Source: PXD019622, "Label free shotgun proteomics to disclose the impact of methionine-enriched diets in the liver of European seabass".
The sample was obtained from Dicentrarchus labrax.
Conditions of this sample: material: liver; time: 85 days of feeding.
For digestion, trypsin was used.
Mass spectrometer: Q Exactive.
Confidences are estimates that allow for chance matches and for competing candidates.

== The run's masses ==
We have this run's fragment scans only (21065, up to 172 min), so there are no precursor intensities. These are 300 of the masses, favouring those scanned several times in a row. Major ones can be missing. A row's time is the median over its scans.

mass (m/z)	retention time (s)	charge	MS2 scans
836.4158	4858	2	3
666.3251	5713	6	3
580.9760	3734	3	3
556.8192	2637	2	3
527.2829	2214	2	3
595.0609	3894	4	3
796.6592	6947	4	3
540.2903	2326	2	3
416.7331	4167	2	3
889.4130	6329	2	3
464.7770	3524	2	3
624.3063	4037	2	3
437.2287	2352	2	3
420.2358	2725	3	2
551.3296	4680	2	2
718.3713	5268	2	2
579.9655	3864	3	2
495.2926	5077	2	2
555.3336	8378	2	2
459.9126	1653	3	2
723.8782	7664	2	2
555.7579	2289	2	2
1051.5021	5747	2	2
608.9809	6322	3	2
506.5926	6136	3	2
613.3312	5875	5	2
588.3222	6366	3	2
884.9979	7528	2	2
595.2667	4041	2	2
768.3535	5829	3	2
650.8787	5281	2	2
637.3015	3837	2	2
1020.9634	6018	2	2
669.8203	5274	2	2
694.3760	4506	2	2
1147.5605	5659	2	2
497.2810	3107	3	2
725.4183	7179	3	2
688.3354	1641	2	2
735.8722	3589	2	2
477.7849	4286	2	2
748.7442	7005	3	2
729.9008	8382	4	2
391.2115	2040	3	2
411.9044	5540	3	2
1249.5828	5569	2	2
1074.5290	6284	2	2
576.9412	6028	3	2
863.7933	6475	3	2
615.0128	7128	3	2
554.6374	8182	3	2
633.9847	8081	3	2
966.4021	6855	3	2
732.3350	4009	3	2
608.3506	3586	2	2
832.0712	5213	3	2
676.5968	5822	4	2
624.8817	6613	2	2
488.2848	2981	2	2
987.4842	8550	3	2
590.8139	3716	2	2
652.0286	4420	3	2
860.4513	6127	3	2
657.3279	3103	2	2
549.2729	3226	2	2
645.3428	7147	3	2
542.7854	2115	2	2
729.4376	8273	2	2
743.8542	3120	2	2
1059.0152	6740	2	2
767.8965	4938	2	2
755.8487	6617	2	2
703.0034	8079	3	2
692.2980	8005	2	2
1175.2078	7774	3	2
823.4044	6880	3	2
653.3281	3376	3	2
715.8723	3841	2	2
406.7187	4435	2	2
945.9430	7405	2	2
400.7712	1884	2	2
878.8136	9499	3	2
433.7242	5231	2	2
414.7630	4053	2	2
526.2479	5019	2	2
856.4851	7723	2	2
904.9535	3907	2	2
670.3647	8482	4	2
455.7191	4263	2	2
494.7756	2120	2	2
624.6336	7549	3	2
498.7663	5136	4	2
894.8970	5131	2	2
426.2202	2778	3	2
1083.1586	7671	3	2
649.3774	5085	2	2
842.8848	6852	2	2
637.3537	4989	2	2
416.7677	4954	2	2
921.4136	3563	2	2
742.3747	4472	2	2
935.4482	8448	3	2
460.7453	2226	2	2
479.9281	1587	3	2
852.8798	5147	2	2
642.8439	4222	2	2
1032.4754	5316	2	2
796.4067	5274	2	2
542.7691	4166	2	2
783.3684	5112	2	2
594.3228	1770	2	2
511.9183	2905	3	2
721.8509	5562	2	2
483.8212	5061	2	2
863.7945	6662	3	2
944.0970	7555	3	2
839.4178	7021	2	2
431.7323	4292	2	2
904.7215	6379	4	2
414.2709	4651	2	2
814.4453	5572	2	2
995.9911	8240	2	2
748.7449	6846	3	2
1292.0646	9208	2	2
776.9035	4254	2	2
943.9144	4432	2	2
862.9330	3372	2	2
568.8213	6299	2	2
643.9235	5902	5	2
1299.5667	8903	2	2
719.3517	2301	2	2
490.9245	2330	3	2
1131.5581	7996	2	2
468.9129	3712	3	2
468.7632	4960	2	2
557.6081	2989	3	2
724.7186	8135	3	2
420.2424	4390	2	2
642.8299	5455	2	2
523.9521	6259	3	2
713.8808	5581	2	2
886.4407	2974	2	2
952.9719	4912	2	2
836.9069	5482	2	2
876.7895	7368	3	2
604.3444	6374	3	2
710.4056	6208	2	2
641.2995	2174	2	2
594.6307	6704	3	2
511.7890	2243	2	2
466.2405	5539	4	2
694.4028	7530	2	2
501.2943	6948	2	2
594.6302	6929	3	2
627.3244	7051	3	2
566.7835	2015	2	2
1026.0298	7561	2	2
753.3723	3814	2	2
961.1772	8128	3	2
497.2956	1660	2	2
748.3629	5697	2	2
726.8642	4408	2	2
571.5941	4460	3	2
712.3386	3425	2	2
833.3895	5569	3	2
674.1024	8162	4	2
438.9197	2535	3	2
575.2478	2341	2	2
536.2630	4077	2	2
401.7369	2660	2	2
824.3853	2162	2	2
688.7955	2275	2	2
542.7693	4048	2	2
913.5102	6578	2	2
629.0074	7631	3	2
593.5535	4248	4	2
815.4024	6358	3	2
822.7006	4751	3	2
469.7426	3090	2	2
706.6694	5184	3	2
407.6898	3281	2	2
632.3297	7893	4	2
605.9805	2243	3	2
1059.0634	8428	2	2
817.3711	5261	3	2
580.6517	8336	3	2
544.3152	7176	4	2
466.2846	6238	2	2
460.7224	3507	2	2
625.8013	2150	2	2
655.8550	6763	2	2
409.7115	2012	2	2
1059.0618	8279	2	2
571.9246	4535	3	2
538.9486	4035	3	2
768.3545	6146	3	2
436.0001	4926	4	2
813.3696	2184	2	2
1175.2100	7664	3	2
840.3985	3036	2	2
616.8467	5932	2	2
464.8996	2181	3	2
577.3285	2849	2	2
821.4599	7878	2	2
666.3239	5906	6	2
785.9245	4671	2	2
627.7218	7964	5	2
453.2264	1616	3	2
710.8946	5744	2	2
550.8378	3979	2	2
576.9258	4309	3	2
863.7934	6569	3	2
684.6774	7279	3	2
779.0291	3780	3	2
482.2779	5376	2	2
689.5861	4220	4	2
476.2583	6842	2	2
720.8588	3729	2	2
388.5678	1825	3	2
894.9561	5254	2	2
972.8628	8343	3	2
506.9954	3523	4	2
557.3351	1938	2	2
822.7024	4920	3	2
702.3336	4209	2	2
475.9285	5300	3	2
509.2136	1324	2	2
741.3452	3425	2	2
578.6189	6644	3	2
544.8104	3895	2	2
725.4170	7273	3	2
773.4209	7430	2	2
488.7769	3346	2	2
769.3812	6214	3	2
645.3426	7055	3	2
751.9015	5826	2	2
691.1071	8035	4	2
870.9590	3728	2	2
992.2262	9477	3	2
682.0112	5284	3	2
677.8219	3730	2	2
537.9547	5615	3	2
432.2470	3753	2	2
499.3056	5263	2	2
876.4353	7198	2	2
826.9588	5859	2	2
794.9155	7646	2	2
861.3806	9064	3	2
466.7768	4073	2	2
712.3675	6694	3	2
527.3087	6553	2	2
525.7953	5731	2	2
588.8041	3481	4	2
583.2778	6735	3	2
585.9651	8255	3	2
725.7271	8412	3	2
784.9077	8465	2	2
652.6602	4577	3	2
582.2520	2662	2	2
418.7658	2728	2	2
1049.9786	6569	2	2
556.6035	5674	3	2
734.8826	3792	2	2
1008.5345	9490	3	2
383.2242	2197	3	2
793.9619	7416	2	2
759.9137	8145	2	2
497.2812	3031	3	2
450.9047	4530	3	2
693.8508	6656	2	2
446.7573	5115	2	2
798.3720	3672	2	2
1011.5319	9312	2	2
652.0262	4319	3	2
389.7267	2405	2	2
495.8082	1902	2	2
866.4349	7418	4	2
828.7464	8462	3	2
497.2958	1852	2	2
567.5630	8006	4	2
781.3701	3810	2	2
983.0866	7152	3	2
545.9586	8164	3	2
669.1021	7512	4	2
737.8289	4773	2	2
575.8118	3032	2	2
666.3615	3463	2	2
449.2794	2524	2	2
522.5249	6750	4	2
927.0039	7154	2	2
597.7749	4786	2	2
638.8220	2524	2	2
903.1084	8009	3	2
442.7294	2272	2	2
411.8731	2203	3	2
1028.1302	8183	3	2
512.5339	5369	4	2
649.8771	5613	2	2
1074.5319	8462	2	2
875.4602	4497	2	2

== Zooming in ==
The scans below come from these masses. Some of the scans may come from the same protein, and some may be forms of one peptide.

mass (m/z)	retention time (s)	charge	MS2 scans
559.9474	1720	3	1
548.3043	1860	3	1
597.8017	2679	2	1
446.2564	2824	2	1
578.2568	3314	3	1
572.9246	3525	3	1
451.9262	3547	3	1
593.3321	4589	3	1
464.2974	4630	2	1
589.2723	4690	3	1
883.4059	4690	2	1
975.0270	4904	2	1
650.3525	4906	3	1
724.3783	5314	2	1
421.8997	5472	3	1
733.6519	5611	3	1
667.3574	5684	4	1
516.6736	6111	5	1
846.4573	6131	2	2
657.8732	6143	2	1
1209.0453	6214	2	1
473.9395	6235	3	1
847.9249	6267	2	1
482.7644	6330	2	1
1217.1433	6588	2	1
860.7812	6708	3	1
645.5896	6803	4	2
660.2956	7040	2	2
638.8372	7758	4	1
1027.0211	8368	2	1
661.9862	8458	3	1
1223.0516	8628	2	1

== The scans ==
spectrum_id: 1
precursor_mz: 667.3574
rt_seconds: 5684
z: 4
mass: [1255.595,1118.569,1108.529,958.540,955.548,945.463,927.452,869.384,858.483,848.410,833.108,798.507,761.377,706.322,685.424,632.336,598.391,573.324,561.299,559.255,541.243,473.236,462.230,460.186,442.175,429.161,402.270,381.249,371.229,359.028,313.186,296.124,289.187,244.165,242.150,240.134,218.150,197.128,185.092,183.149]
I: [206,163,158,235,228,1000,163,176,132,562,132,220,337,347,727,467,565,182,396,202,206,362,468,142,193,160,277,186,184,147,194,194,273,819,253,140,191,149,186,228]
Peak annotations: 218.150 (y_2+), 289.187 (y_3+), 402.270 (y_4+), 598.391 (y_6+), 685.424 (y_7+), 798.507 (y_8+), 958.540 (y_9+), 1118.569 (y_10+), 313.186 (int LQA), 381.249 (int PIGL)
Proposed sequence: AVLQAFHGESKPIGLC[Carbamidomethyl]C[Carbamidomethyl]ISPVLAAK, very likely
Protein: Zgc:162944 (zgc:162944, A0A8P4FWI3)

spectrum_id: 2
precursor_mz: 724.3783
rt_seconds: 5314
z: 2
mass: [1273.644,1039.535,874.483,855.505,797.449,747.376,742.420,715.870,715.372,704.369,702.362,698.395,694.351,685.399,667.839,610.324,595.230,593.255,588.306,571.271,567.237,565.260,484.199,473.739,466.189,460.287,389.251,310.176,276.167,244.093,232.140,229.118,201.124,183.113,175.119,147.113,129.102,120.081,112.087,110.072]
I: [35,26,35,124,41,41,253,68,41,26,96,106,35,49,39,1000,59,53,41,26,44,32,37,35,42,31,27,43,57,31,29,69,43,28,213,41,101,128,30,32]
Peak annotations: 175.119 (y_1+), 276.167 (y_2+), 389.251 (y_3+), 460.287 (y_4+), 685.399 (y_6+), 742.420 (y_7+), 855.505 (y_8+), 610.324 (y_11++), 667.839 (y_12++), 229.118 (b_2+), 593.255 (b_5+), 1273.644 (b_12+), 310.176 (b_3-H2O+), 201.124 (a_2+), 565.260 (a_5+), 715.372 (parent-H2O++), 715.870 (parent-NH3++), 112.087 (immonium R-NH3)
Proposed sequence: IDVNEIGPQALTR with a sodium ion in place of a proton (+21.982 Da) (unlocalised), very likely
Protein: Ba1 globin, like (hbba1, A0A8C4DPK7)

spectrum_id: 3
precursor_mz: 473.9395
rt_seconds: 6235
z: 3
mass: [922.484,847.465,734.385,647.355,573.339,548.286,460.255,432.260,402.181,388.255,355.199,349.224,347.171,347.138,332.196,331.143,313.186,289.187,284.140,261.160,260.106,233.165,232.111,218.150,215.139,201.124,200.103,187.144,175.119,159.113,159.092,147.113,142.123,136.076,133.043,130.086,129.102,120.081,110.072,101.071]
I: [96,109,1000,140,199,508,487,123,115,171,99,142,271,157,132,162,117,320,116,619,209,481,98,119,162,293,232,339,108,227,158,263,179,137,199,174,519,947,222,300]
Peak annotations: 147.113 (y_1+), 218.150 (y_2+), 289.187 (y_3+), 388.255 (y_4+), 548.286 (y_5+), 647.355 (y_6+), 734.385 (y_7+), 847.465 (y_8+), 261.160 (b_2+), 332.196 (b_3+), 460.255 (b_4+), 573.339 (b_5+), 129.102 (y_1-H2O+), 130.086 (y_1-NH3+), 201.124 (y_2-NH3+), 233.165 (a_2+), 432.260 (a_4+), 200.103 (int AQ), 232.111 (int VC[Carbamidomethyl]-CO), 260.106 (int VC[Carbamidomethyl]), 313.186 (int AQI), 331.143 (int C[Carbamidomethyl]VA), 347.138 (int SVC[Carbamidomethyl]), 347.171 (int FAQ), 402.181 (int C[Carbamidomethyl]VAA), 101.071 (immonium Q), 120.081 (immonium F), 133.043 (immonium C(cam))
Proposed sequence: IFAQIISVC[Carbamidomethyl]VAAK, near certain
Protein: Ba1 globin, like (hbba1, A0A8C4DPK7)

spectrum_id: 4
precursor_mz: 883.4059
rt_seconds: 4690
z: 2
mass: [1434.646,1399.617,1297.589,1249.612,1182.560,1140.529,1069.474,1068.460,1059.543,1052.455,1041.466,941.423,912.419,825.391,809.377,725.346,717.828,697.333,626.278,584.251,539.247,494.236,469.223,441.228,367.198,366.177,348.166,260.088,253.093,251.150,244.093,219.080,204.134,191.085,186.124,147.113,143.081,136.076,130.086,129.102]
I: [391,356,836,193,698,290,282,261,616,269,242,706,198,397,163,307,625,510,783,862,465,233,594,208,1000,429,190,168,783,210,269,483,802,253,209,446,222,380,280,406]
Peak annotations: 147.113 (y_1+), 204.134 (y_2+), 367.198 (y_3+), 539.247 (y_5+), 626.278 (y_6+), 725.346 (y_7+), 941.423 (y_9+), 1069.474 (y_10+), 1182.560 (y_11+), 1297.589 (y_12+), 1434.646 (y_13+), 717.828 (y_13++), 219.080 (b_2+), 469.223 (b_4+), 584.251 (b_5+), 697.333 (b_6+), 825.391 (b_7+), 912.419 (b_8+), 1041.466 (b_9+), 1140.529 (b_10+), 1399.617 (b_13+), 129.102 (y_1-H2O+), 130.086 (y_1-NH3+), 186.124 (y_2-H2O+), 1052.455 (y_10-NH3+), 191.085 (a_2+), 441.228 (a_4+), 251.150 (int IH), 253.093 (int HD), 260.088 (int SGD), 366.177 (int IHD), 494.236 (int HDLQ), 136.076 (immonium Y)
Proposed sequence: SMIHDLQSEVSGDYGK, near certain
Protein: Annexin (anxa3b, A0A8C4DGW2)

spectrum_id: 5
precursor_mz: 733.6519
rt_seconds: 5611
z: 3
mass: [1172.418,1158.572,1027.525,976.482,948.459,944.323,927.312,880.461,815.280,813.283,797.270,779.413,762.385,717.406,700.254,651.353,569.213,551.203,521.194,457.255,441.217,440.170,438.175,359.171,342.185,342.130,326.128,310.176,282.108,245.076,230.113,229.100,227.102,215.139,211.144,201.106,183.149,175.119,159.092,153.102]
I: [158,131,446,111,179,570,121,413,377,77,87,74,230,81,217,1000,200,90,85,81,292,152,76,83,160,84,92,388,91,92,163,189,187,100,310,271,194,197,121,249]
Peak annotations: 310.176 (y_2+), 441.217 (y_3+), 651.353 (y_5+), 779.413 (y_6+), 880.461 (y_7+), 1027.525 (y_8+), 1158.572 (y_9+), 326.128 (b_3+), 440.170 (b_4+), 569.213 (b_5+), 700.254 (b_6+), 815.280 (b_7+), 944.323 (b_8+), 521.194 (b_9++), 1172.418 (b_10+), 762.385 (y_6-NH3+), 551.203 (b_5-H2O+), 797.270 (b_7-H2O+), 183.149 (int PL-CO), 201.106 (int PM-CO), 211.144 (int PL), 227.102 (int EP), 229.100 (int PM), 230.113 (int TQ), 245.076 (int DE), 342.130 (int DEP), 342.185 (int PLM), 438.175 (int GHNE)
Proposed sequence: MGHNEMDEPMFTQPLMYK, near certain
Protein: 2-oxoglutarate dehydrogenase complex component E1 (ogdha, A0A8C4HLG5)

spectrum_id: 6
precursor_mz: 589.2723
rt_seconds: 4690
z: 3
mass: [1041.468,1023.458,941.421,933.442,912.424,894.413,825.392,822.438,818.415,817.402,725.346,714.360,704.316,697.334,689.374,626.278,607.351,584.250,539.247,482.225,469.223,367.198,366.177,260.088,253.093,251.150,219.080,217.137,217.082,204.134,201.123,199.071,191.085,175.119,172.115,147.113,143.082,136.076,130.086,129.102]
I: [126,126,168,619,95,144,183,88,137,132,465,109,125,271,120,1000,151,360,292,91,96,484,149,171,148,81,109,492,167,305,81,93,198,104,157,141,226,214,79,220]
Same neutral mass as scan 4, at another charge and at about the same time. The peaks in common include scan 4's b_9+, y_1+, y_2+, y_3+, y_5+, y_6+, y_7+ and y_9+.
Peak annotations: 147.113 (y_1+), 204.134 (y_2+), 367.198 (y_3+), 482.225 (y_4+), 539.247 (y_5+), 626.278 (y_6+), 725.346 (y_7+), 941.421 (y_9+), 219.080 (b_2+), 469.223 (b_4+), 584.250 (b_5+), 697.334 (b_6+), 825.392 (b_7+), 912.424 (b_8+), 1041.468 (b_9+), 129.102 (y_1-H2O+), 130.086 (y_1-NH3+), 894.413 (b_8-H2O+), 1023.458 (b_9-H2O+), 191.085 (a_2+), 199.071 (int SE-H2O), 217.082 (int SE), 251.150 (int IH), 253.093 (int HD), 260.088 (int SGD), 366.177 (int IHD), 136.076 (immonium Y)
Proposed sequence: SMIHDLQSEVSGDYGK, near certain
Protein: Annexin (anxa3b, A0A8C4DGW2)

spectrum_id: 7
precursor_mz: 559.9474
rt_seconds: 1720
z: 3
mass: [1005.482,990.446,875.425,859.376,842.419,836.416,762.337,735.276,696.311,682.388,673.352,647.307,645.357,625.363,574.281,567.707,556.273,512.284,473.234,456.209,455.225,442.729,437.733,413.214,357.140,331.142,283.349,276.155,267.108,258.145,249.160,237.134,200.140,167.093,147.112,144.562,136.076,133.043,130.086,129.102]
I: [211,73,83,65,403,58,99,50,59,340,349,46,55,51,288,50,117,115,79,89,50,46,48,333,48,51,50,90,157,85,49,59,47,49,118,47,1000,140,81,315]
Peak annotations: 147.112 (y_1+), 276.155 (y_2+), 413.214 (y_3+), 512.284 (y_4+), 625.363 (y_5+), 682.388 (y_6+), 842.419 (y_7+), 1005.482 (y_8+), 200.140 (b_2+), 473.234 (b_5+), 574.281 (b_6+), 673.352 (b_7+), 836.416 (b_8+), 129.102 (y_1-H2O+), 130.086 (y_1-NH3+), 258.145 (y_2-H2O+), 455.225 (b_5-H2O+), 456.209 (b_5-NH3+), 556.273 (b_6-H2O+), 645.357 (a_7+), 237.134 (int VH), 267.108 (int HE), 331.142 (int C[Carbamidomethyl]GL), 133.043 (immonium C(cam)), 136.076 (immonium Y)
Proposed sequence: KASGETVYC[Carbamidomethyl]GLVHEK, near certain
Protein: 60S ribosomal protein L18a (rpl18a, A0A8C4DVC3)

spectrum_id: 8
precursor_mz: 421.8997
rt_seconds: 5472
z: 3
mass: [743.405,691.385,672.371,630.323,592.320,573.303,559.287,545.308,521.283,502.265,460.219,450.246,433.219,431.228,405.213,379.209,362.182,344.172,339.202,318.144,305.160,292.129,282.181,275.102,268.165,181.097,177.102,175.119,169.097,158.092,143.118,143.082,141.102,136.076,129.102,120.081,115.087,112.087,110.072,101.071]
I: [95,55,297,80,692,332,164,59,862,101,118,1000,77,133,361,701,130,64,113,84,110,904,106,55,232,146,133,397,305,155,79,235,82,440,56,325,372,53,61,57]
Peak annotations: 175.119 (y_1+), 379.209 (y_3+), 450.246 (y_4+), 521.283 (y_5+), 592.320 (y_6+), 691.385 (y_7+), 292.129 (b_2+), 405.213 (b_3+), 502.265 (b_4+), 573.303 (b_5+), 672.371 (b_6+), 743.405 (b_7+), 158.092 (y_1-NH3+), 305.160 (y_2-NH3+), 362.182 (y_3-NH3+), 433.219 (y_4-NH3+), 275.102 (b_2-NH3+), 545.308 (a_5+), 115.087 (int AA-CO), 141.102 (int PA-CO), 143.082 (int AA), 169.097 (int PA), 268.165 (int PAV), 282.181 (int IPA), 339.202 (int QIP), 101.071 (immonium Q), 112.087 (immonium R-NH3), 120.081 (immonium F), 136.076 (immonium Y)
Proposed sequence: YQIPAVAAAGFR, near certain
Protein: AB hydrolase-1 domain-containing protein (ephx2, A0A8C4DTQ7)

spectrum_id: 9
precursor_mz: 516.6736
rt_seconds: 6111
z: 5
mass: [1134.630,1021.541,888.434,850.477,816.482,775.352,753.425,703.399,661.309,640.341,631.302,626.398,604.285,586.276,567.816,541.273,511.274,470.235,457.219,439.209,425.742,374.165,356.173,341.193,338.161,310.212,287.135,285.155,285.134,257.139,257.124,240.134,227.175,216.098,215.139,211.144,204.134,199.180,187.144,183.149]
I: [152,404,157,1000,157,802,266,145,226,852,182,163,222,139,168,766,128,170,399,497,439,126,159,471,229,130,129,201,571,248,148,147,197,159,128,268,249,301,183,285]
Peak annotations: 204.134 (y_2+), 341.193 (y_3+), 470.235 (y_4+), 541.273 (y_5+), 640.341 (y_6+), 753.425 (y_7+), 850.477 (y_8+), 425.742 (y_8++), 1021.541 (y_10+), 511.274 (y_10++), 1134.630 (y_11+), 567.816 (y_11++), 285.134 (b_2+), 356.173 (b_3+), 457.219 (b_4+), 604.285 (b_5+), 661.309 (b_6+), 775.352 (b_7+), 888.434 (b_8+), 631.302 (b_12++), 338.161 (b_3-H2O+), 439.209 (b_4-H2O+), 586.276 (b_5-H2O+), 257.139 (a_2+), 183.149 (int PL-CO), 199.180 (int IL-CO), 211.144 (int PL), 216.098 (int TN), 227.175 (int IL), 257.124 (int NAA), 285.155 (int GNL), 287.135 (int TNA), 310.212 (int PLV), 374.165 (int STNA)
Proposed sequence: HFATFGNLSTNAAILGNPLVAEHGK, near certain
Protein: a variant or close relative of Ba1 globin, like (hbba1, A0A8C4DPK7)

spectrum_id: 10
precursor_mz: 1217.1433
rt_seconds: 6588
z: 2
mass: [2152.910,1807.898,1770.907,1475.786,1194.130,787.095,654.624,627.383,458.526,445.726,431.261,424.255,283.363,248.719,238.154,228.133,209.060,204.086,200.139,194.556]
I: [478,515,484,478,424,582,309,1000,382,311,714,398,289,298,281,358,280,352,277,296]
Peak annotations: 431.261 (y_4+), 627.383 (y_6+), 1475.786 (y_14+), 228.133 (b_2+), 424.255 (b_4-H2O+), 200.139 (a_2+)
Proposed sequence: NITLSLMANPSHLEAVDPVVQGK, toss-up
Protein: 2-oxoglutarate dehydrogenase complex component E1 (ogdha, A0A8C4HLG5), if the peptide is right

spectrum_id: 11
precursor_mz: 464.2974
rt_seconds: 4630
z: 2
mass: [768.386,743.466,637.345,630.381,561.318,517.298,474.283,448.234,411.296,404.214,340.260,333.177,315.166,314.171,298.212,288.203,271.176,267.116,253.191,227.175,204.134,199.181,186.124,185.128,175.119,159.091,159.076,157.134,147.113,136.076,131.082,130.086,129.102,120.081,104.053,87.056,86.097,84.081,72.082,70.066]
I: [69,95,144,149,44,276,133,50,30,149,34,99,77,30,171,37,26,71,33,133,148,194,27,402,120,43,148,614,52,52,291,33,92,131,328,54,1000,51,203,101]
Peak annotations: 147.113 (y_1+), 204.134 (y_2+), 333.177 (y_3+), 404.214 (y_4+), 517.298 (y_5+), 630.381 (y_6+), 743.466 (y_7+), 185.128 (b_2+), 298.212 (b_3+), 411.296 (b_4+), 129.102 (y_1-H2O+), 130.086 (y_1-NH3+), 186.124 (y_2-H2O+), 315.166 (y_3-H2O+), 157.134 (a_2+), 199.181 (int LL-CO), 227.175 (int LL), 314.171 (int LAE), 340.260 (int LLI), 84.081 (immonium K-NH3), 86.097 (immonium L/I)
Proposed sequence: ALLILAEGK, near certain
Protein: Annexin (anxa3b, A0A8C4DGW2)

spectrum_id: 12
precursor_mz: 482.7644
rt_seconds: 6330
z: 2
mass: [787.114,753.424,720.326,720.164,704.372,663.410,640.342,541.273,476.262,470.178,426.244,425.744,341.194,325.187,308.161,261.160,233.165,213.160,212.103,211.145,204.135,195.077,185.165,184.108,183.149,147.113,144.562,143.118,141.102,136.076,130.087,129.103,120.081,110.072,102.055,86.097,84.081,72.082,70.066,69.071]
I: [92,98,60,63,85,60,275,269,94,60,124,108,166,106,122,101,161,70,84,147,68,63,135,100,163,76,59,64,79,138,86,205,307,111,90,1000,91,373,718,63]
Compared with scan 9, the neutral mass is about 1614.82 Da lighter. The peaks in common include scan 9's y_2+, y_3+, y_5+, y_6+, y_7+ and y_8++.
Peak annotations: 147.113 (y_1+), 204.135 (y_2+), 341.194 (y_3+), 541.273 (y_5+), 640.342 (y_6+), 753.424 (y_7+), 425.744 (y_8++), 212.103 (b_2+), 325.187 (b_3+), 129.103 (y_1-H2O+), 130.087 (y_1-NH3+), 195.077 (b_2-NH3+), 308.161 (b_3-NH3+), 184.108 (a_2+), 183.149 (int PL-CO), 185.165 (int LV-CO), 211.145 (int PL), 213.160 (int LV), 70.066 (immonium P), 72.082 (immonium V), 84.081 (immonium K-NH3), 86.097 (immonium L/I), 102.055 (immonium E), 110.072 (immonium H)
Proposed sequence: NPLVAEHGK, near certain
Protein: Ba1 globin, like (hbba1, A0A8C4DPK7)

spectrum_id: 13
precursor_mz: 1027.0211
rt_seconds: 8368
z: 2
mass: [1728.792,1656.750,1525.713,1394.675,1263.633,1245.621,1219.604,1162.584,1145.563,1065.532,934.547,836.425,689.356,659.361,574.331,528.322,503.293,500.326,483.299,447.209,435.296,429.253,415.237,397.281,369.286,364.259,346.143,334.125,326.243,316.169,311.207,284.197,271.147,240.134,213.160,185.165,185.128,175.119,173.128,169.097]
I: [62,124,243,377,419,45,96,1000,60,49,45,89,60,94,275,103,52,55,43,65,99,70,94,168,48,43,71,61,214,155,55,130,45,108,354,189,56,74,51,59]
Peak annotations: 175.119 (y_1+), 503.293 (y_4+), 574.331 (y_5+), 689.356 (y_6+), 836.425 (y_7+), 1065.532 (y_9+), 1162.584 (y_10+), 1263.633 (y_11+), 1394.675 (y_12+), 1525.713 (y_13+), 1656.750 (y_14+), 213.160 (b_2+), 326.243 (b_3+), 397.281 (b_4+), 528.322 (b_5+), 659.361 (b_6+), 1145.563 (y_10-NH3+), 1245.621 (y_11-H2O+), 185.165 (a_2+), 369.286 (a_4+), 500.326 (a_5+), 185.128 (int LA), 284.197 (int VLA), 316.169 (int LAM), 334.125 (int AMM), 415.237 (int VLAM), 447.209 (int LAMM)
Proposed sequence: LVLAMMMTPTQFDASQLR, near certain
Protein: Annexin (ANXA11B, E6ZHH6)

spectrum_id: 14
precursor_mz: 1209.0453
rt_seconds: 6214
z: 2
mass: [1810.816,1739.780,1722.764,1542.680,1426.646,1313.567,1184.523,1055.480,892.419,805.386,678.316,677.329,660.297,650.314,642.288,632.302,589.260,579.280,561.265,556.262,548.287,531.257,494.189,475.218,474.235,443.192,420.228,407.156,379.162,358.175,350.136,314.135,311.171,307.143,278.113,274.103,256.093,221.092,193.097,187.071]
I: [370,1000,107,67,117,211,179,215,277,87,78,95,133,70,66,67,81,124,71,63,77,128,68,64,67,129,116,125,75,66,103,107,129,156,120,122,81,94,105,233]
Peak annotations: 307.143 (y_2+), 420.228 (y_3+), 548.287 (y_4+), 677.329 (y_5+), 805.386 (y_6+), 892.419 (y_7+), 1055.480 (y_8+), 1184.523 (y_9+), 1313.567 (y_10+), 1426.646 (y_11+), 1739.780 (y_14+), 1810.816 (y_15+), 221.092 (b_2+), 278.113 (b_3+), 407.156 (b_4+), 494.189 (b_5+), 531.257 (y_4-NH3+), 589.260 (b_6-H2O+), 660.297 (b_7-H2O+), 193.097 (a_2+), 379.162 (a_4+), 187.071 (int GE), 256.093 (int GES-H2O), 274.103 (int GES), 314.135 (int PTD), 350.136 (int YGE), 556.262 (int PTDIE)
Proposed sequence: GYGESIAPTDIEEYSQEQLC[Carbamidomethyl]K, near certain
Protein: AB hydrolase-1 domain-containing protein (ephx2, A0A8C4DTQ7)

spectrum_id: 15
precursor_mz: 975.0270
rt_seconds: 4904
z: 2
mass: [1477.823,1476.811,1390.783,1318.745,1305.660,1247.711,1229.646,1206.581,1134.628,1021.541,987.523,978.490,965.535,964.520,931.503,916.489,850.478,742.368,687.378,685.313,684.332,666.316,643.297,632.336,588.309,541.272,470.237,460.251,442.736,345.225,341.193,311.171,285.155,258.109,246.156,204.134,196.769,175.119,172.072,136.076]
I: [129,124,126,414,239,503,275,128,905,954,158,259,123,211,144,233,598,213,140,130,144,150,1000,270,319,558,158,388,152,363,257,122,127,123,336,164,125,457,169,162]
Against scan 12, this peptide measures about 984.53 Da heavier. The peaks in common include that scan's y_2+, y_3+ and y_5+.
Peak annotations: 204.134 (y_2+), 341.193 (y_3+), 470.237 (y_4+), 541.272 (y_5+), 850.478 (y_8+), 964.520 (y_9+), 1021.541 (y_10+), 1134.628 (y_11+), 1247.711 (y_12+), 1318.745 (y_13+), 1476.811 (y_15+), 172.072 (b_2+), 285.155 (b_3+), 684.332 (b_8-H2O+), 685.313 (b_8-NH3+), 1477.823 (y_15+ isotope)
Proposed sequence: GNLSTSAAILGNPLVAEHGK, near certain
Protein: Ba1 globin, like (hbba1, A0A8C4DPK7)

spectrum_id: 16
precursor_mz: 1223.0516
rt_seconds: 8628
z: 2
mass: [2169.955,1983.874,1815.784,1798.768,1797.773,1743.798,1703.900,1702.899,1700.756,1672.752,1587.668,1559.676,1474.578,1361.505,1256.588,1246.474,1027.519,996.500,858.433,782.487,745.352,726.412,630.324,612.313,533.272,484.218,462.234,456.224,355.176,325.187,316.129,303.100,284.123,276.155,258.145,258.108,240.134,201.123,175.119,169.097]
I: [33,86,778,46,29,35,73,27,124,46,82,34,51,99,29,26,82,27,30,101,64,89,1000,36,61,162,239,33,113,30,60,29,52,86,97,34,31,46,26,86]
Peak annotations: none made
Proposed sequence: no confident match

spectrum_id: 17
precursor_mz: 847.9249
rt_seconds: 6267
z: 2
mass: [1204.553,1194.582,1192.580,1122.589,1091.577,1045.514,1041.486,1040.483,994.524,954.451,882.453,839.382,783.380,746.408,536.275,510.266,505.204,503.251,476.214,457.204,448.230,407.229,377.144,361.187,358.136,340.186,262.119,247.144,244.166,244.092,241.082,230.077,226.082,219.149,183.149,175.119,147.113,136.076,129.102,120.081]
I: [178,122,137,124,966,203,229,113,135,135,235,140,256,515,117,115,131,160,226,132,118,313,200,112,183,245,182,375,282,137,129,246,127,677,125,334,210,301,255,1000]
Peak annotations: 147.113 (y_1+), 244.166 (y_2+), 407.229 (y_3+), 536.275 (y_4+), 746.408 (y_6+), 994.524 (y_8+), 1091.577 (y_9+), 247.144 (b_2+), 361.187 (b_3+), 476.214 (b_4+), 129.102 (y_1-H2O+), 219.149 (a_2+), 230.077 (int ND), 262.119 (int FN), 340.186 (int PLE), 358.136 (int NDQ), 377.144 (int FND), 503.251 (int PLEY), 505.204 (int FNDQ), 120.081 (immonium F), 136.076 (immonium Y)
Proposed sequence: VFNDQPTFPLEYPK, near certain
Protein: J domain-containing protein (LOC127369371, A0A8P4K5E8)
Apparently also in the isolation window: QDEEFYVC[Carbamidomethyl]IYATR, charge 2, m/z 847.38; its peaks: 175.119 (y_1+), 244.092 (b_2+), 510.266 (y_4+), 783.380 (y_6+), 882.453 (y_7+), 1045.514 (y_8+), 1192.580 (y_9+)

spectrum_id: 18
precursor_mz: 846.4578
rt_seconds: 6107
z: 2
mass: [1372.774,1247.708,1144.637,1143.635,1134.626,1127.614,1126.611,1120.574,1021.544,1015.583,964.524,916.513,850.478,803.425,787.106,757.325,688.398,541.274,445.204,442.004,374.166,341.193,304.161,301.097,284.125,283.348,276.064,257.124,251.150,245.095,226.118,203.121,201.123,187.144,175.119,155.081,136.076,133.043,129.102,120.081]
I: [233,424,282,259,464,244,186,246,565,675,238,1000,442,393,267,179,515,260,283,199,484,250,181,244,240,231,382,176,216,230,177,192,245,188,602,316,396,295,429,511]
Compared with scan 9, the neutral mass is about 887.43 Da lighter. Recurring here: that scan's y_3+, y_5+, y_8+, y_10+ and y_11+.
Peak annotations: 341.193 (y_3+), 541.274 (y_5+), 850.478 (y_8+), 964.524 (y_9+), 1021.544 (y_10+), 1134.626 (y_11+), 1247.708 (y_12+), 374.166 (b_4+), 445.204 (b_5+), 129.102 (y_1-H2O+), 257.124 (int NAA)
Proposed sequence: STNAAILGNPLVAEHGK, near certain
Protein: a variant or close relative of Ba1 globin, like (hbba1, A0A8C4DPK7)

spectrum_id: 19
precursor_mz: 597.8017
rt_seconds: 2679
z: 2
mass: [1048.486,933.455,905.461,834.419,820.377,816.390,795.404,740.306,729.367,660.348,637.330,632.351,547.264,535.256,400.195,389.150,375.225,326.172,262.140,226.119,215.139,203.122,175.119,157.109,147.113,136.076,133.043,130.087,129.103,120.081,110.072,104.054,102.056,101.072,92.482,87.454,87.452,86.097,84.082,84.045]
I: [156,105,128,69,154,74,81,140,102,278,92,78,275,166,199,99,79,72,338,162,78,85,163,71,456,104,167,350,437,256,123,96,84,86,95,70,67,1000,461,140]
Peak annotations: 147.113 (y_1+), 262.140 (y_2+), 375.225 (y_3+), 535.256 (y_4+), 795.404 (y_6+), 400.195 (b_3+), 547.264 (b_4+), 660.348 (b_5+), 820.377 (b_6+), 933.455 (b_7+), 1048.486 (b_8+), 129.103 (y_1-H2O+), 130.087 (y_1-NH3+), 632.351 (a_5+), 905.461 (a_7+), 389.150 (int C[Carbamidomethyl]LD), 84.045 (immonium Q-NH3), 84.082 (immonium K-NH3), 86.097 (immonium L/I), 101.072 (immonium Q), 120.081 (immonium F), 133.043 (immonium C(cam))
Proposed sequence: RQDFIC[Carbamidomethyl]LDK, near certain
Protein: Mono-ADP ribosylhydrolase 2 (macrod2, A0A8C4DBG9)

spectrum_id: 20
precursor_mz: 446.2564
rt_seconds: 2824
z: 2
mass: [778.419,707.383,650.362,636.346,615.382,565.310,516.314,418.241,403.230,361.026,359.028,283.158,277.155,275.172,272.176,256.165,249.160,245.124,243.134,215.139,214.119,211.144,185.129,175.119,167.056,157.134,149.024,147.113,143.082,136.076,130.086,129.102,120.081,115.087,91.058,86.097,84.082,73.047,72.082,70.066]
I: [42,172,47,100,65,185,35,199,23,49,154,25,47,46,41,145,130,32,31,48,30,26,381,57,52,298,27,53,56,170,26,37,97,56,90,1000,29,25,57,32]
Peak annotations: 175.119 (y_1+), 418.241 (y_4+), 565.310 (y_5+), 283.158 (y_5++), 636.346 (y_6+), 707.383 (y_7+), 778.419 (y_8+), 185.129 (b_2+), 256.165 (b_3+), 245.124 (y_2-NH3+), 157.134 (a_2+), 115.087 (int AA-CO), 143.082 (int AA), 214.119 (int AAA), 72.082 (immonium V), 86.097 (immonium L/I), 120.081 (immonium F)
Proposed sequence: LAAAFGVSR, near certain
Protein: Trifunctional enzyme subunit beta, mitochondrial (hadhb, A0A8C4DLP6)

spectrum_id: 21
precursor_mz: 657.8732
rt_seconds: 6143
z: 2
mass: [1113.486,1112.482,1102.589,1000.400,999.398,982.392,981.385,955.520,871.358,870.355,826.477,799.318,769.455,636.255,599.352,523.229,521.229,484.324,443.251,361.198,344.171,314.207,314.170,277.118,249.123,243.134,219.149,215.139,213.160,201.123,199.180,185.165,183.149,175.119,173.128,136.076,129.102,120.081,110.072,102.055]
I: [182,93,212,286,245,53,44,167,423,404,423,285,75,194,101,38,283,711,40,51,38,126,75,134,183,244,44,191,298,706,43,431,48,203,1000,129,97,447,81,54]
Peak annotations: 175.119 (y_1+), 484.324 (y_4+), 599.352 (y_5+), 769.455 (y_7+), 826.477 (y_8+), 955.520 (y_9+), 1102.589 (y_10+), 213.160 (b_2+), 185.165 (a_2+), 102.055 (immonium E), 120.081 (immonium F)
Proposed sequence: IVFEGGIDPVLR, near certain
Protein: Myeloid-specific peroxidase (mpx, A0A8C4GX97)
Apparently also in the isolation window: SLLEAYDC[Carbamidomethyl]WR, charge 2, m/z 656.80; its peaks: 201.123 (b_2+), 314.207 (b_3+), 361.198 (y_2+), 443.251 (b_4+), 521.229 (y_3+), 636.255 (y_4+), 799.318 (y_5+), 870.355 (y_6+), 999.398 (y_7+), 1112.482 (y_8+)

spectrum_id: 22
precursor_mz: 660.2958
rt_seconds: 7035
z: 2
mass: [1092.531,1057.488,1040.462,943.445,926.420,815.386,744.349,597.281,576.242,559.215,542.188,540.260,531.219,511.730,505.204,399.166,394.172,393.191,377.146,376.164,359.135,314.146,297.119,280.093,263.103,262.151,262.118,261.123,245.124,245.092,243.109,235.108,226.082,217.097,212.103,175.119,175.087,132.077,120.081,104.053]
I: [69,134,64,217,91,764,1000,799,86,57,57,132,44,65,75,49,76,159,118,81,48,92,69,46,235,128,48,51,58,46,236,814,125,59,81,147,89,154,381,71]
Peak annotations: 175.119 (y_1+), 262.151 (y_2+), 393.191 (y_3+), 540.260 (y_4+), 597.281 (y_5+), 744.349 (y_6+), 815.386 (y_7+), 943.445 (y_8+), 1057.488 (y_9+), 263.103 (b_2+), 377.146 (b_3+), 505.204 (b_4+), 576.242 (b_5+), 245.124 (y_2-NH3+), 376.164 (y_3-NH3+), 926.420 (y_8-NH3+), 1040.462 (y_9-NH3+), 245.092 (b_2-H2O+), 359.135 (b_3-H2O+), 559.215 (b_5-NH3+), 235.108 (a_2+), 243.109 (int NQ), 262.118 (int FN), 314.146 (int NQA), 104.053 (immonium M), 120.081 (immonium F)
Proposed sequence: DFNQAFGFMSR, near certain
Protein: Pterin-4-alpha-carbinolamine dehydratase (pcbd1, A0A8C4E9V4)

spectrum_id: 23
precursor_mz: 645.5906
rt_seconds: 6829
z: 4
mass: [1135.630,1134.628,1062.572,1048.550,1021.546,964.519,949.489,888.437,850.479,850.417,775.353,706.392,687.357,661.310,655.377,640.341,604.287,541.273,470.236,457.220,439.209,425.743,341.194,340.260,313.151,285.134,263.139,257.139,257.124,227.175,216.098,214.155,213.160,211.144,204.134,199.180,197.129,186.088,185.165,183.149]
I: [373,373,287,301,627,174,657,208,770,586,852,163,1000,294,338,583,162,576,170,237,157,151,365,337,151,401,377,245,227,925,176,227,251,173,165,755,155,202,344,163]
Same neutral mass as scan 9, in a different charge state, but 12 min later. Recurring here: that scan's y_3+, y_4+, y_5+, y_6+, y_8+, y_8++, y_10+ and y_11+.
Peak annotations: 204.134 (y_2+), 341.194 (y_3+), 470.236 (y_4+), 541.273 (y_5+), 640.341 (y_6+), 850.479 (y_8+), 425.743 (y_8++), 964.519 (y_9+), 1021.546 (y_10+), 1134.628 (y_11+), 285.134 (b_2+), 457.220 (b_4+), 604.287 (b_5+), 661.310 (b_6+), 775.353 (b_7+), 888.437 (b_8+), 439.209 (b_4-H2O+), 257.139 (a_2+), 183.149 (int PL-CO), 185.165 (int LV-CO), 186.088 (int NA), 199.180 (int IL-CO), 211.144 (int PL), 213.160 (int LV), 216.098 (int TN), 227.175 (int IL), 257.124 (int NAA), 1135.630 (y_11+ isotope)
Proposed sequence: HFATFGNLSTNAAILGNPLVAEHGK, near certain
Protein: a variant or close relative of Ba1 globin, like (hbba1, A0A8C4DPK7)

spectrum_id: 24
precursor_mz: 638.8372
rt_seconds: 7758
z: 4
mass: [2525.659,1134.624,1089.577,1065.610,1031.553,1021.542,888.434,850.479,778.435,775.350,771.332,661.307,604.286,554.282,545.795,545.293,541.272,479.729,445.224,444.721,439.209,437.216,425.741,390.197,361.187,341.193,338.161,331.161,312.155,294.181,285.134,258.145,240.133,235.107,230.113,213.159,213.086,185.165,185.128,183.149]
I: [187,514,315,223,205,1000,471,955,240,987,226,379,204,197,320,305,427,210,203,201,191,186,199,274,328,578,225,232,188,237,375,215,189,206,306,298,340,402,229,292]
Compared with scan 15, this peptide measures about 603.28 Da heavier. Recurring here: scan 15's y_3+, y_5+, y_8+, y_10+ and y_11+. Shifted by that mass: that scan's b_2+ to 775.350 (b_7+ here), b_3+ to 888.434 (b_8+ here).
Peak annotations: 341.193 (y_3+), 541.272 (y_5+), 850.479 (y_8+), 425.741 (y_8++), 1021.542 (y_10+), 1134.624 (y_11+), 285.134 (b_2+), 604.286 (b_5+), 661.307 (b_6+), 331.161 (b_6++), 775.350 (b_7+), 888.434 (b_8+), 444.721 (b_8++), 338.161 (b_3-H2O+), 439.209 (b_4-H2O+), 479.729 (b_9-NH3++), 185.128 (int AI), 185.165 (int LV-CO), 213.159 (int LV), 230.113 (int SAA), 437.216 (int VAEH), 445.224 (b_8++ isotope)
Proposed sequence: HFATFGNLSTSAAILGNPLVAEHGK, very likely
Protein: Ba1 globin, like (hbba1, A0A8C4DPK7)

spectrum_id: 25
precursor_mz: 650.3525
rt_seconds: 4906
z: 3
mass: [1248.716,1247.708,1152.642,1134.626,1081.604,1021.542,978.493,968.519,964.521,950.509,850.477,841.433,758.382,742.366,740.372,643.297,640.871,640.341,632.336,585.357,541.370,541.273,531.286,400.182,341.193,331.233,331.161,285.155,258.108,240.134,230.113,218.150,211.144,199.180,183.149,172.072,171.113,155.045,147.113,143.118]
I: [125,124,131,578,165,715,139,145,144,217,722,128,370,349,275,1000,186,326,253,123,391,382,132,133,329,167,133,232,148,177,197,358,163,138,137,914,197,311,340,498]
Same neutral mass as scan 15, at another charge and at about the same time. Recurring here: scan 15's b_3+, y_3+, y_5+, y_8+, y_9+, y_10+, y_11+ and y_12+.
Peak annotations: 147.113 (y_1+), 341.193 (y_3+), 541.273 (y_5+), 640.341 (y_6+), 850.477 (y_8+), 964.521 (y_9+), 1021.542 (y_10+), 1134.626 (y_11+), 1247.708 (y_12+), 172.072 (b_2+), 285.155 (b_3+), 155.045 (b_2-NH3+), 143.118 (int LG-CO), 171.113 (int LG), 183.149 (int PL-CO), 211.144 (int PL), 230.113 (int SAA), 331.161 (int TSAA), 1248.716 (y_12+ isotope)
Proposed sequence: GNLSTSAAILGNPLVAEHGK, near certain
Protein: Ba1 globin, like (hbba1, A0A8C4DPK7)

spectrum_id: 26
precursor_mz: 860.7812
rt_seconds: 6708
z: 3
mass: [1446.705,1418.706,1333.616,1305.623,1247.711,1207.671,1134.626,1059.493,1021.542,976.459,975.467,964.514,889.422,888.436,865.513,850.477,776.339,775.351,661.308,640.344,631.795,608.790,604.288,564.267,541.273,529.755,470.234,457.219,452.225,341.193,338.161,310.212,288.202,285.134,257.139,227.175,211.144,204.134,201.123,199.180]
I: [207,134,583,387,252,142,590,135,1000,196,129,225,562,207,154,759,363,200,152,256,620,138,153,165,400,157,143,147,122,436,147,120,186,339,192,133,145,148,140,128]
Relative to scan 23, this peptide measures about 0.99 Da heavier. The peaks in common include that scan's y_3+, y_4+, y_5+, y_6+, y_8+, y_9+, y_10+ and y_11+. Moved by the same mass: scan 23's b_7+ to 776.339, b_8+ to 889.422.
Peak annotations: 204.134 (y_2+), 341.193 (y_3+), 470.234 (y_4+), 541.273 (y_5+), 640.344 (y_6+), 850.477 (y_8+), 964.514 (y_9+), 1021.542 (y_10+), 1134.626 (y_11+), 1247.711 (y_12+), 285.134 (b_2+), 457.219 (b_4+), 604.288 (b_5+), 661.308 (b_6+), 776.339 (b_7+), 889.422 (b_8+), 976.459 (b_9+), 631.795 (b_12++), 1333.616 (b_13+), 1446.705 (b_14+), 452.225 (y_4-H2O+), 338.161 (b_3-H2O+), 1059.493 (b_10-H2O+), 257.139 (a_2+), 1305.623 (a_13+), 1418.706 (a_14+), 199.180 (int IL-CO), 201.123 (int LS), 211.144 (int PL), 227.175 (int IL), 310.212 (int PLV)
Proposed sequence: HFATFGN[Deamidated]LSTNAAILGNPLVAEHGK, likely; else HFATFGNLSTN[Deamidated]AAILGNPLVAEHGK, long shot
Positional isomers that this scan does not fully resolve.
Protein: a variant or close relative of Ba1 globin, like (hbba1, A0A8C4DPK7)

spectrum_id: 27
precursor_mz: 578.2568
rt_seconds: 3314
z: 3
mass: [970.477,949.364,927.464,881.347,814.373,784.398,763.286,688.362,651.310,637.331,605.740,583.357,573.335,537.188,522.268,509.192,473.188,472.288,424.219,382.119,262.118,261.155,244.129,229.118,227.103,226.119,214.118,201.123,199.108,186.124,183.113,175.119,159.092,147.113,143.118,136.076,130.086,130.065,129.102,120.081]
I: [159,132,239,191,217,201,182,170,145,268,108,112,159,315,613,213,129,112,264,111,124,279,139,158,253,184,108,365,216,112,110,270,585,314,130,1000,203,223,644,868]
Peak annotations: 147.113 (y_1+), 261.155 (y_2+), 424.219 (y_3+), 637.331 (y_5+), 784.398 (y_6+), 970.477 (y_7+), 537.188 (b_4+), 763.286 (b_6+), 949.364 (b_7+), 605.740 (b_9++), 129.102 (y_1-H2O+), 130.086 (y_1-NH3+), 244.129 (y_2-NH3+), 382.119 (b_3-H2O+), 473.188 (b_4-CH4SO+), 509.192 (a_4+), 186.124 (int NV-CO), 199.108 (int PE-CO), 214.118 (int NV), 227.103 (int PE), 262.118 (int FN), 120.081 (immonium F), 136.076 (immonium Y), 159.092 (immonium W)
Proposed sequence: M[Oxidation]DHHPEWFNVYNK, near certain
Protein: Pterin-4-alpha-carbinolamine dehydratase (pcbd1, A0A8C4E9V4)

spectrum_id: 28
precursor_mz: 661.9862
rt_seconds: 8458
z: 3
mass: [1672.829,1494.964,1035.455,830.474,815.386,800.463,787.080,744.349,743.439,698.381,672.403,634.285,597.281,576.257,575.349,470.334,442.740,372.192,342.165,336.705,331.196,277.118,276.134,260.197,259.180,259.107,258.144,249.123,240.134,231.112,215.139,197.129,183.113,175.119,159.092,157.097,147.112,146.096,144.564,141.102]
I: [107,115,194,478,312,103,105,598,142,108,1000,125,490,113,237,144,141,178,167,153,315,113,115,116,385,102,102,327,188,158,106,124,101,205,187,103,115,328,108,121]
Compared with scan 22, this peptide measures about 664.36 Da heavier. Shared peaks include that scan's y_1+, y_5+, y_6+ and y_7+.
Peak annotations: 175.119 (y_1+), 597.281 (y_5+), 744.349 (y_6+), 815.386 (y_7+), 277.118 (b_2+), 259.107 (b_2-H2O+), 372.192 (b_3-H2O+), 249.123 (a_2+), 276.134 (int AFG)
Proposed sequence: EFIFKDFNQAFGFMSR, very likely
Protein: Pterin-4-alpha-carbinolamine dehydratase (pcbd1, A0A8C4E9V4)

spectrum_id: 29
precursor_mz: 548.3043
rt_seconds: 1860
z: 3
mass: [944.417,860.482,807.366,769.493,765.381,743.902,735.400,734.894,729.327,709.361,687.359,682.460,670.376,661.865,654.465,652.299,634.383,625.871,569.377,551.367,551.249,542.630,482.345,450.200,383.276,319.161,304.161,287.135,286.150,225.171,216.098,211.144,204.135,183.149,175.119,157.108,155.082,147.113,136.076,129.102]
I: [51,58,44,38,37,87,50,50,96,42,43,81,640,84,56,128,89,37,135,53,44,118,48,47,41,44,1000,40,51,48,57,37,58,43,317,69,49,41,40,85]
Peak annotations: 175.119 (y_1+), 304.161 (y_2+), 687.359 (y_12++), 743.902 (y_13++), 383.276 (b_3+), 482.345 (b_4+), 569.377 (b_5+), 682.460 (b_6+), 769.493 (b_7+), 670.376 (b_12++), 734.894 (b_13++), 157.108 (y_1-H2O+), 286.150 (y_2-H2O+), 287.135 (y_2-NH3+), 729.327 (y_6-NH3+), 944.417 (y_8-NH3+), 551.367 (b_5-H2O+), 661.865 (b_12-NH3++), 654.465 (a_6+), 542.630 (parent-NH3+++), 216.098 (int SQ), 735.400 (b_13++ isotope)
Proposed sequence: RLLVSLSQGNRDER, near certain
Protein: Annexin (ANXA11B, E6ZHH6)
Apparently also in the isolation window: EAEITTMDGK, charge 2, m/z 547.76; its peaks: 147.113 (y_1+), 204.135 (y_2+), 319.161 (y_3+), 450.200 (y_4+), 551.249 (y_5+), 652.299 (y_6+), 765.381 (y_7+)

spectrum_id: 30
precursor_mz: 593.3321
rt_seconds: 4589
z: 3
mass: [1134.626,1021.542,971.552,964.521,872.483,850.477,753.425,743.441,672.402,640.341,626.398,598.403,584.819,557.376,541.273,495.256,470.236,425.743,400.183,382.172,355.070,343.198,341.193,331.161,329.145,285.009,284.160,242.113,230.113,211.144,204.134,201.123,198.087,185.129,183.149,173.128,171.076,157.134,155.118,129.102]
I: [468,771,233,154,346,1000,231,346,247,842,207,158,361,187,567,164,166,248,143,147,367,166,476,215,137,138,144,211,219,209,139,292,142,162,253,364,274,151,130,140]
Relative to scan 25, the neutral mass is about 171.06 Da lighter. Recurring here: scan 25's y_3+, y_5+, y_6+, y_8+, y_9+, y_10+ and y_11+.
Peak annotations: 204.134 (y_2+), 341.193 (y_3+), 470.236 (y_4+), 541.273 (y_5+), 640.341 (y_6+), 753.425 (y_7+), 850.477 (y_8+), 425.743 (y_8++), 964.521 (y_9+), 1021.542 (y_10+), 1134.626 (y_11+), 201.123 (b_2+), 129.102 (y_1-H2O+), 284.160 (b_3-H2O+), 173.128 (a_2+), 157.134 (int AI-CO), 183.149 (int PL-CO), 185.129 (int AI), 211.144 (int PL), 230.113 (int SAA), 331.161 (int TSAA), 343.198 (int SAAI)
Proposed sequence: LSTSAAILGNPLVAEHGK, near certain
Protein: Ba1 globin, like (hbba1, A0A8C4DPK7)

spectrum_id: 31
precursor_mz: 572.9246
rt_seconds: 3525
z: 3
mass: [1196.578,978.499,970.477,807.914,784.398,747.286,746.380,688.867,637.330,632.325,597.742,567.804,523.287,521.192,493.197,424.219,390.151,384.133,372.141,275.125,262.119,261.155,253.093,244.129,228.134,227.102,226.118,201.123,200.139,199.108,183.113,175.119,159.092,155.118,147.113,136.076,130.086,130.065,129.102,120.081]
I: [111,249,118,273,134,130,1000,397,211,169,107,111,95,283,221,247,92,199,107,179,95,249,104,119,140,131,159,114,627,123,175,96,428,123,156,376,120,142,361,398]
Relative to scan 27, the neutral mass is about 16.00 Da lighter. Recurring here: that scan's y_1+, y_2+, y_3+, y_5+, y_6+ and y_7+. Moved by the same mass, divided by the ion's charge: scan 27's b_4+ to 521.192, b_6+ to 747.286, b_9++ to 597.742.
Peak annotations: 147.113 (y_1+), 261.155 (y_2+), 424.219 (y_3+), 523.287 (y_4+), 637.330 (y_5+), 784.398 (y_6+), 970.477 (y_7+), 1196.578 (y_9+), 384.133 (b_3+), 521.192 (b_4+), 747.286 (b_6+), 597.742 (b_9++), 129.102 (y_1-H2O+), 130.086 (y_1-NH3+), 244.129 (y_2-NH3+), 493.197 (a_4+), 199.108 (int PE-CO), 227.102 (int PE), 253.093 (int DH), 262.119 (int FN), 275.125 (int HH), 390.151 (int DHH), 120.081 (immonium F), 136.076 (immonium Y), 159.092 (immonium W)
Proposed sequence: MDHHPEWFNVYNK, near certain
Protein: Pterin-4-alpha-carbinolamine dehydratase (pcbd1, A0A8C4E9V4)

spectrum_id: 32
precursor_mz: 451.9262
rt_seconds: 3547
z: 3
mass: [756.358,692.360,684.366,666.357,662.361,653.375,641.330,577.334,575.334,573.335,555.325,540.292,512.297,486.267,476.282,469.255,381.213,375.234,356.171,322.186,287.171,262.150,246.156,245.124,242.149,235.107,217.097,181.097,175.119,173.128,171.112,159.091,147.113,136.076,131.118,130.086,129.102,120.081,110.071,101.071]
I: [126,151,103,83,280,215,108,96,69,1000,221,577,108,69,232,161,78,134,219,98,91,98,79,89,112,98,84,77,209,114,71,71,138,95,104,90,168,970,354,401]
Peak annotations: 175.119 (y_1+), 262.150 (y_2+), 375.234 (y_3+), 476.282 (y_4+), 573.335 (y_5+), 287.171 (y_5++), 356.171 (b_3+), 469.255 (b_4+), 540.292 (b_5+), 653.375 (b_6+), 245.124 (y_2-NH3+), 555.325 (y_5-H2O+), 684.366 (y_6-NH3+), 512.297 (a_5+), 242.149 (int IQ), 322.186 (int AHL), 101.071 (immonium Q), 110.071 (immonium H), 120.081 (immonium F)
Proposed sequence: FAHLAIQPTISR, near certain
Protein: Myeloid-specific peroxidase (mpx, A0A8C4GX97)

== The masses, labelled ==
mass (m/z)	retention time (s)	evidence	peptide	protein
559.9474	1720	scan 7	KASGETVYC[Carbamidomethyl]GLVHEK	rpl18a
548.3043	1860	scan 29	RLLVSLSQGNRDER	ANXA11B
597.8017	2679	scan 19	RQDFIC[Carbamidomethyl]LDK	macrod2
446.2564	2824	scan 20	LAAAFGVSR	hadhb
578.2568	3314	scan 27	M[Oxidation]DHHPEWFNVYNK	pcbd1
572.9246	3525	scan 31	MDHHPEWFNVYNK	pcbd1
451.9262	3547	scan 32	FAHLAIQPTISR	mpx
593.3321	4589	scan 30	LSTSAAILGNPLVAEHGK	hbba1
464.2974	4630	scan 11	ALLILAEGK	anxa3b
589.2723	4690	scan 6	SMIHDLQSEVSGDYGK	anxa3b
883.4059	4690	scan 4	SMIHDLQSEVSGDYGK	anxa3b
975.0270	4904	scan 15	GNLSTSAAILGNPLVAEHGK	hbba1
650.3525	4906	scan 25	GNLSTSAAILGNPLVAEHGK	hbba1
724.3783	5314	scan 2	IDVNEIGPQALTR, carrying a sodium ion in place of a proton (+21.982 Da) at an undetermined site	hbba1
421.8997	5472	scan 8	YQIPAVAAAGFR	ephx2
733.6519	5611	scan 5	MGHNEMDEPMFTQPLMYK	ogdha
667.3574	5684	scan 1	AVLQAFHGESKPIGLC[Carbamidomethyl]C[Carbamidomethyl]ISPVLAAK	Zgc:162944 (A0A8P4FWI3)
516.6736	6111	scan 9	HFATFGNLSTNAAILGNPLVAEHGK	a variant or close relative of hbba1
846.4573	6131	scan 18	STNAAILGNPLVAEHGK	a variant or close relative of hbba1
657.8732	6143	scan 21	IVFEGGIDPVLR	mpx
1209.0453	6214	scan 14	GYGESIAPTDIEEYSQEQLC[Carbamidomethyl]K	ephx2
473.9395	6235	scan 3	IFAQIISVC[Carbamidomethyl]VAAK	hbba1
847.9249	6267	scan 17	VFNDQPTFPLEYPK	J domain-containing protein (A0A8P4K5E8)
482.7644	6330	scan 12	NPLVAEHGK	hbba1
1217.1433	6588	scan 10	NITLSLMANPSHLEAVDPVVQGK (uncertain)	ogdha, if the peptide is right
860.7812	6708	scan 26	HFATFGN[Deamidated]LSTNAAILGNPLVAEHGK (site uncertain)	a variant or close relative of hbba1
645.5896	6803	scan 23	HFATFGNLSTNAAILGNPLVAEHGK	a variant or close relative of hbba1
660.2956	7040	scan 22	DFNQAFGFMSR	pcbd1
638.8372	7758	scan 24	HFATFGNLSTSAAILGNPLVAEHGK	hbba1
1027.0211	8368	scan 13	LVLAMMMTPTQFDASQLR	ANXA11B
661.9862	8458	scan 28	EFIFKDFNQAFGFMSR	pcbd1
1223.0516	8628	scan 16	unknown	-

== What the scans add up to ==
- Scans 2, 3, 9, 12, 15, 18, 23, 24, 25, 26 and 30: 8 peptides of Ba1 globin, like (hbba1, A0A8C4DPK7) or of its close relatives.
- Scans 4, 6 and 11: 2 peptides of Annexin (anxa3b, A0A8C4DGW2). These scans cover residues 154-178 of its 337 residues.
- Scans 8 and 14: 2 peptides of AB hydrolase-1 domain-containing protein (ephx2, A0A8C4DTQ7). These scans cover residues 275-286 and 294-314 of its 561 residues.
- Scans 13 and 29: 2 peptides of Annexin (ANXA11B, E6ZHH6). These scans cover residues 264-281 and 335-348 of its 504 residues.
- Scans 21 and 32: 2 peptides of Myeloid-specific peroxidase (mpx, A0A8C4GX97). These scans cover residues 486-497 and 523-534 of its 900 residues.
- Scans 22, 27, 28 and 31: 3 peptides of Pterin-4-alpha-carbinolamine dehydratase (pcbd1, A0A8C4E9V4). These scans cover residues 37-52 and 60-72 of its 102 residues.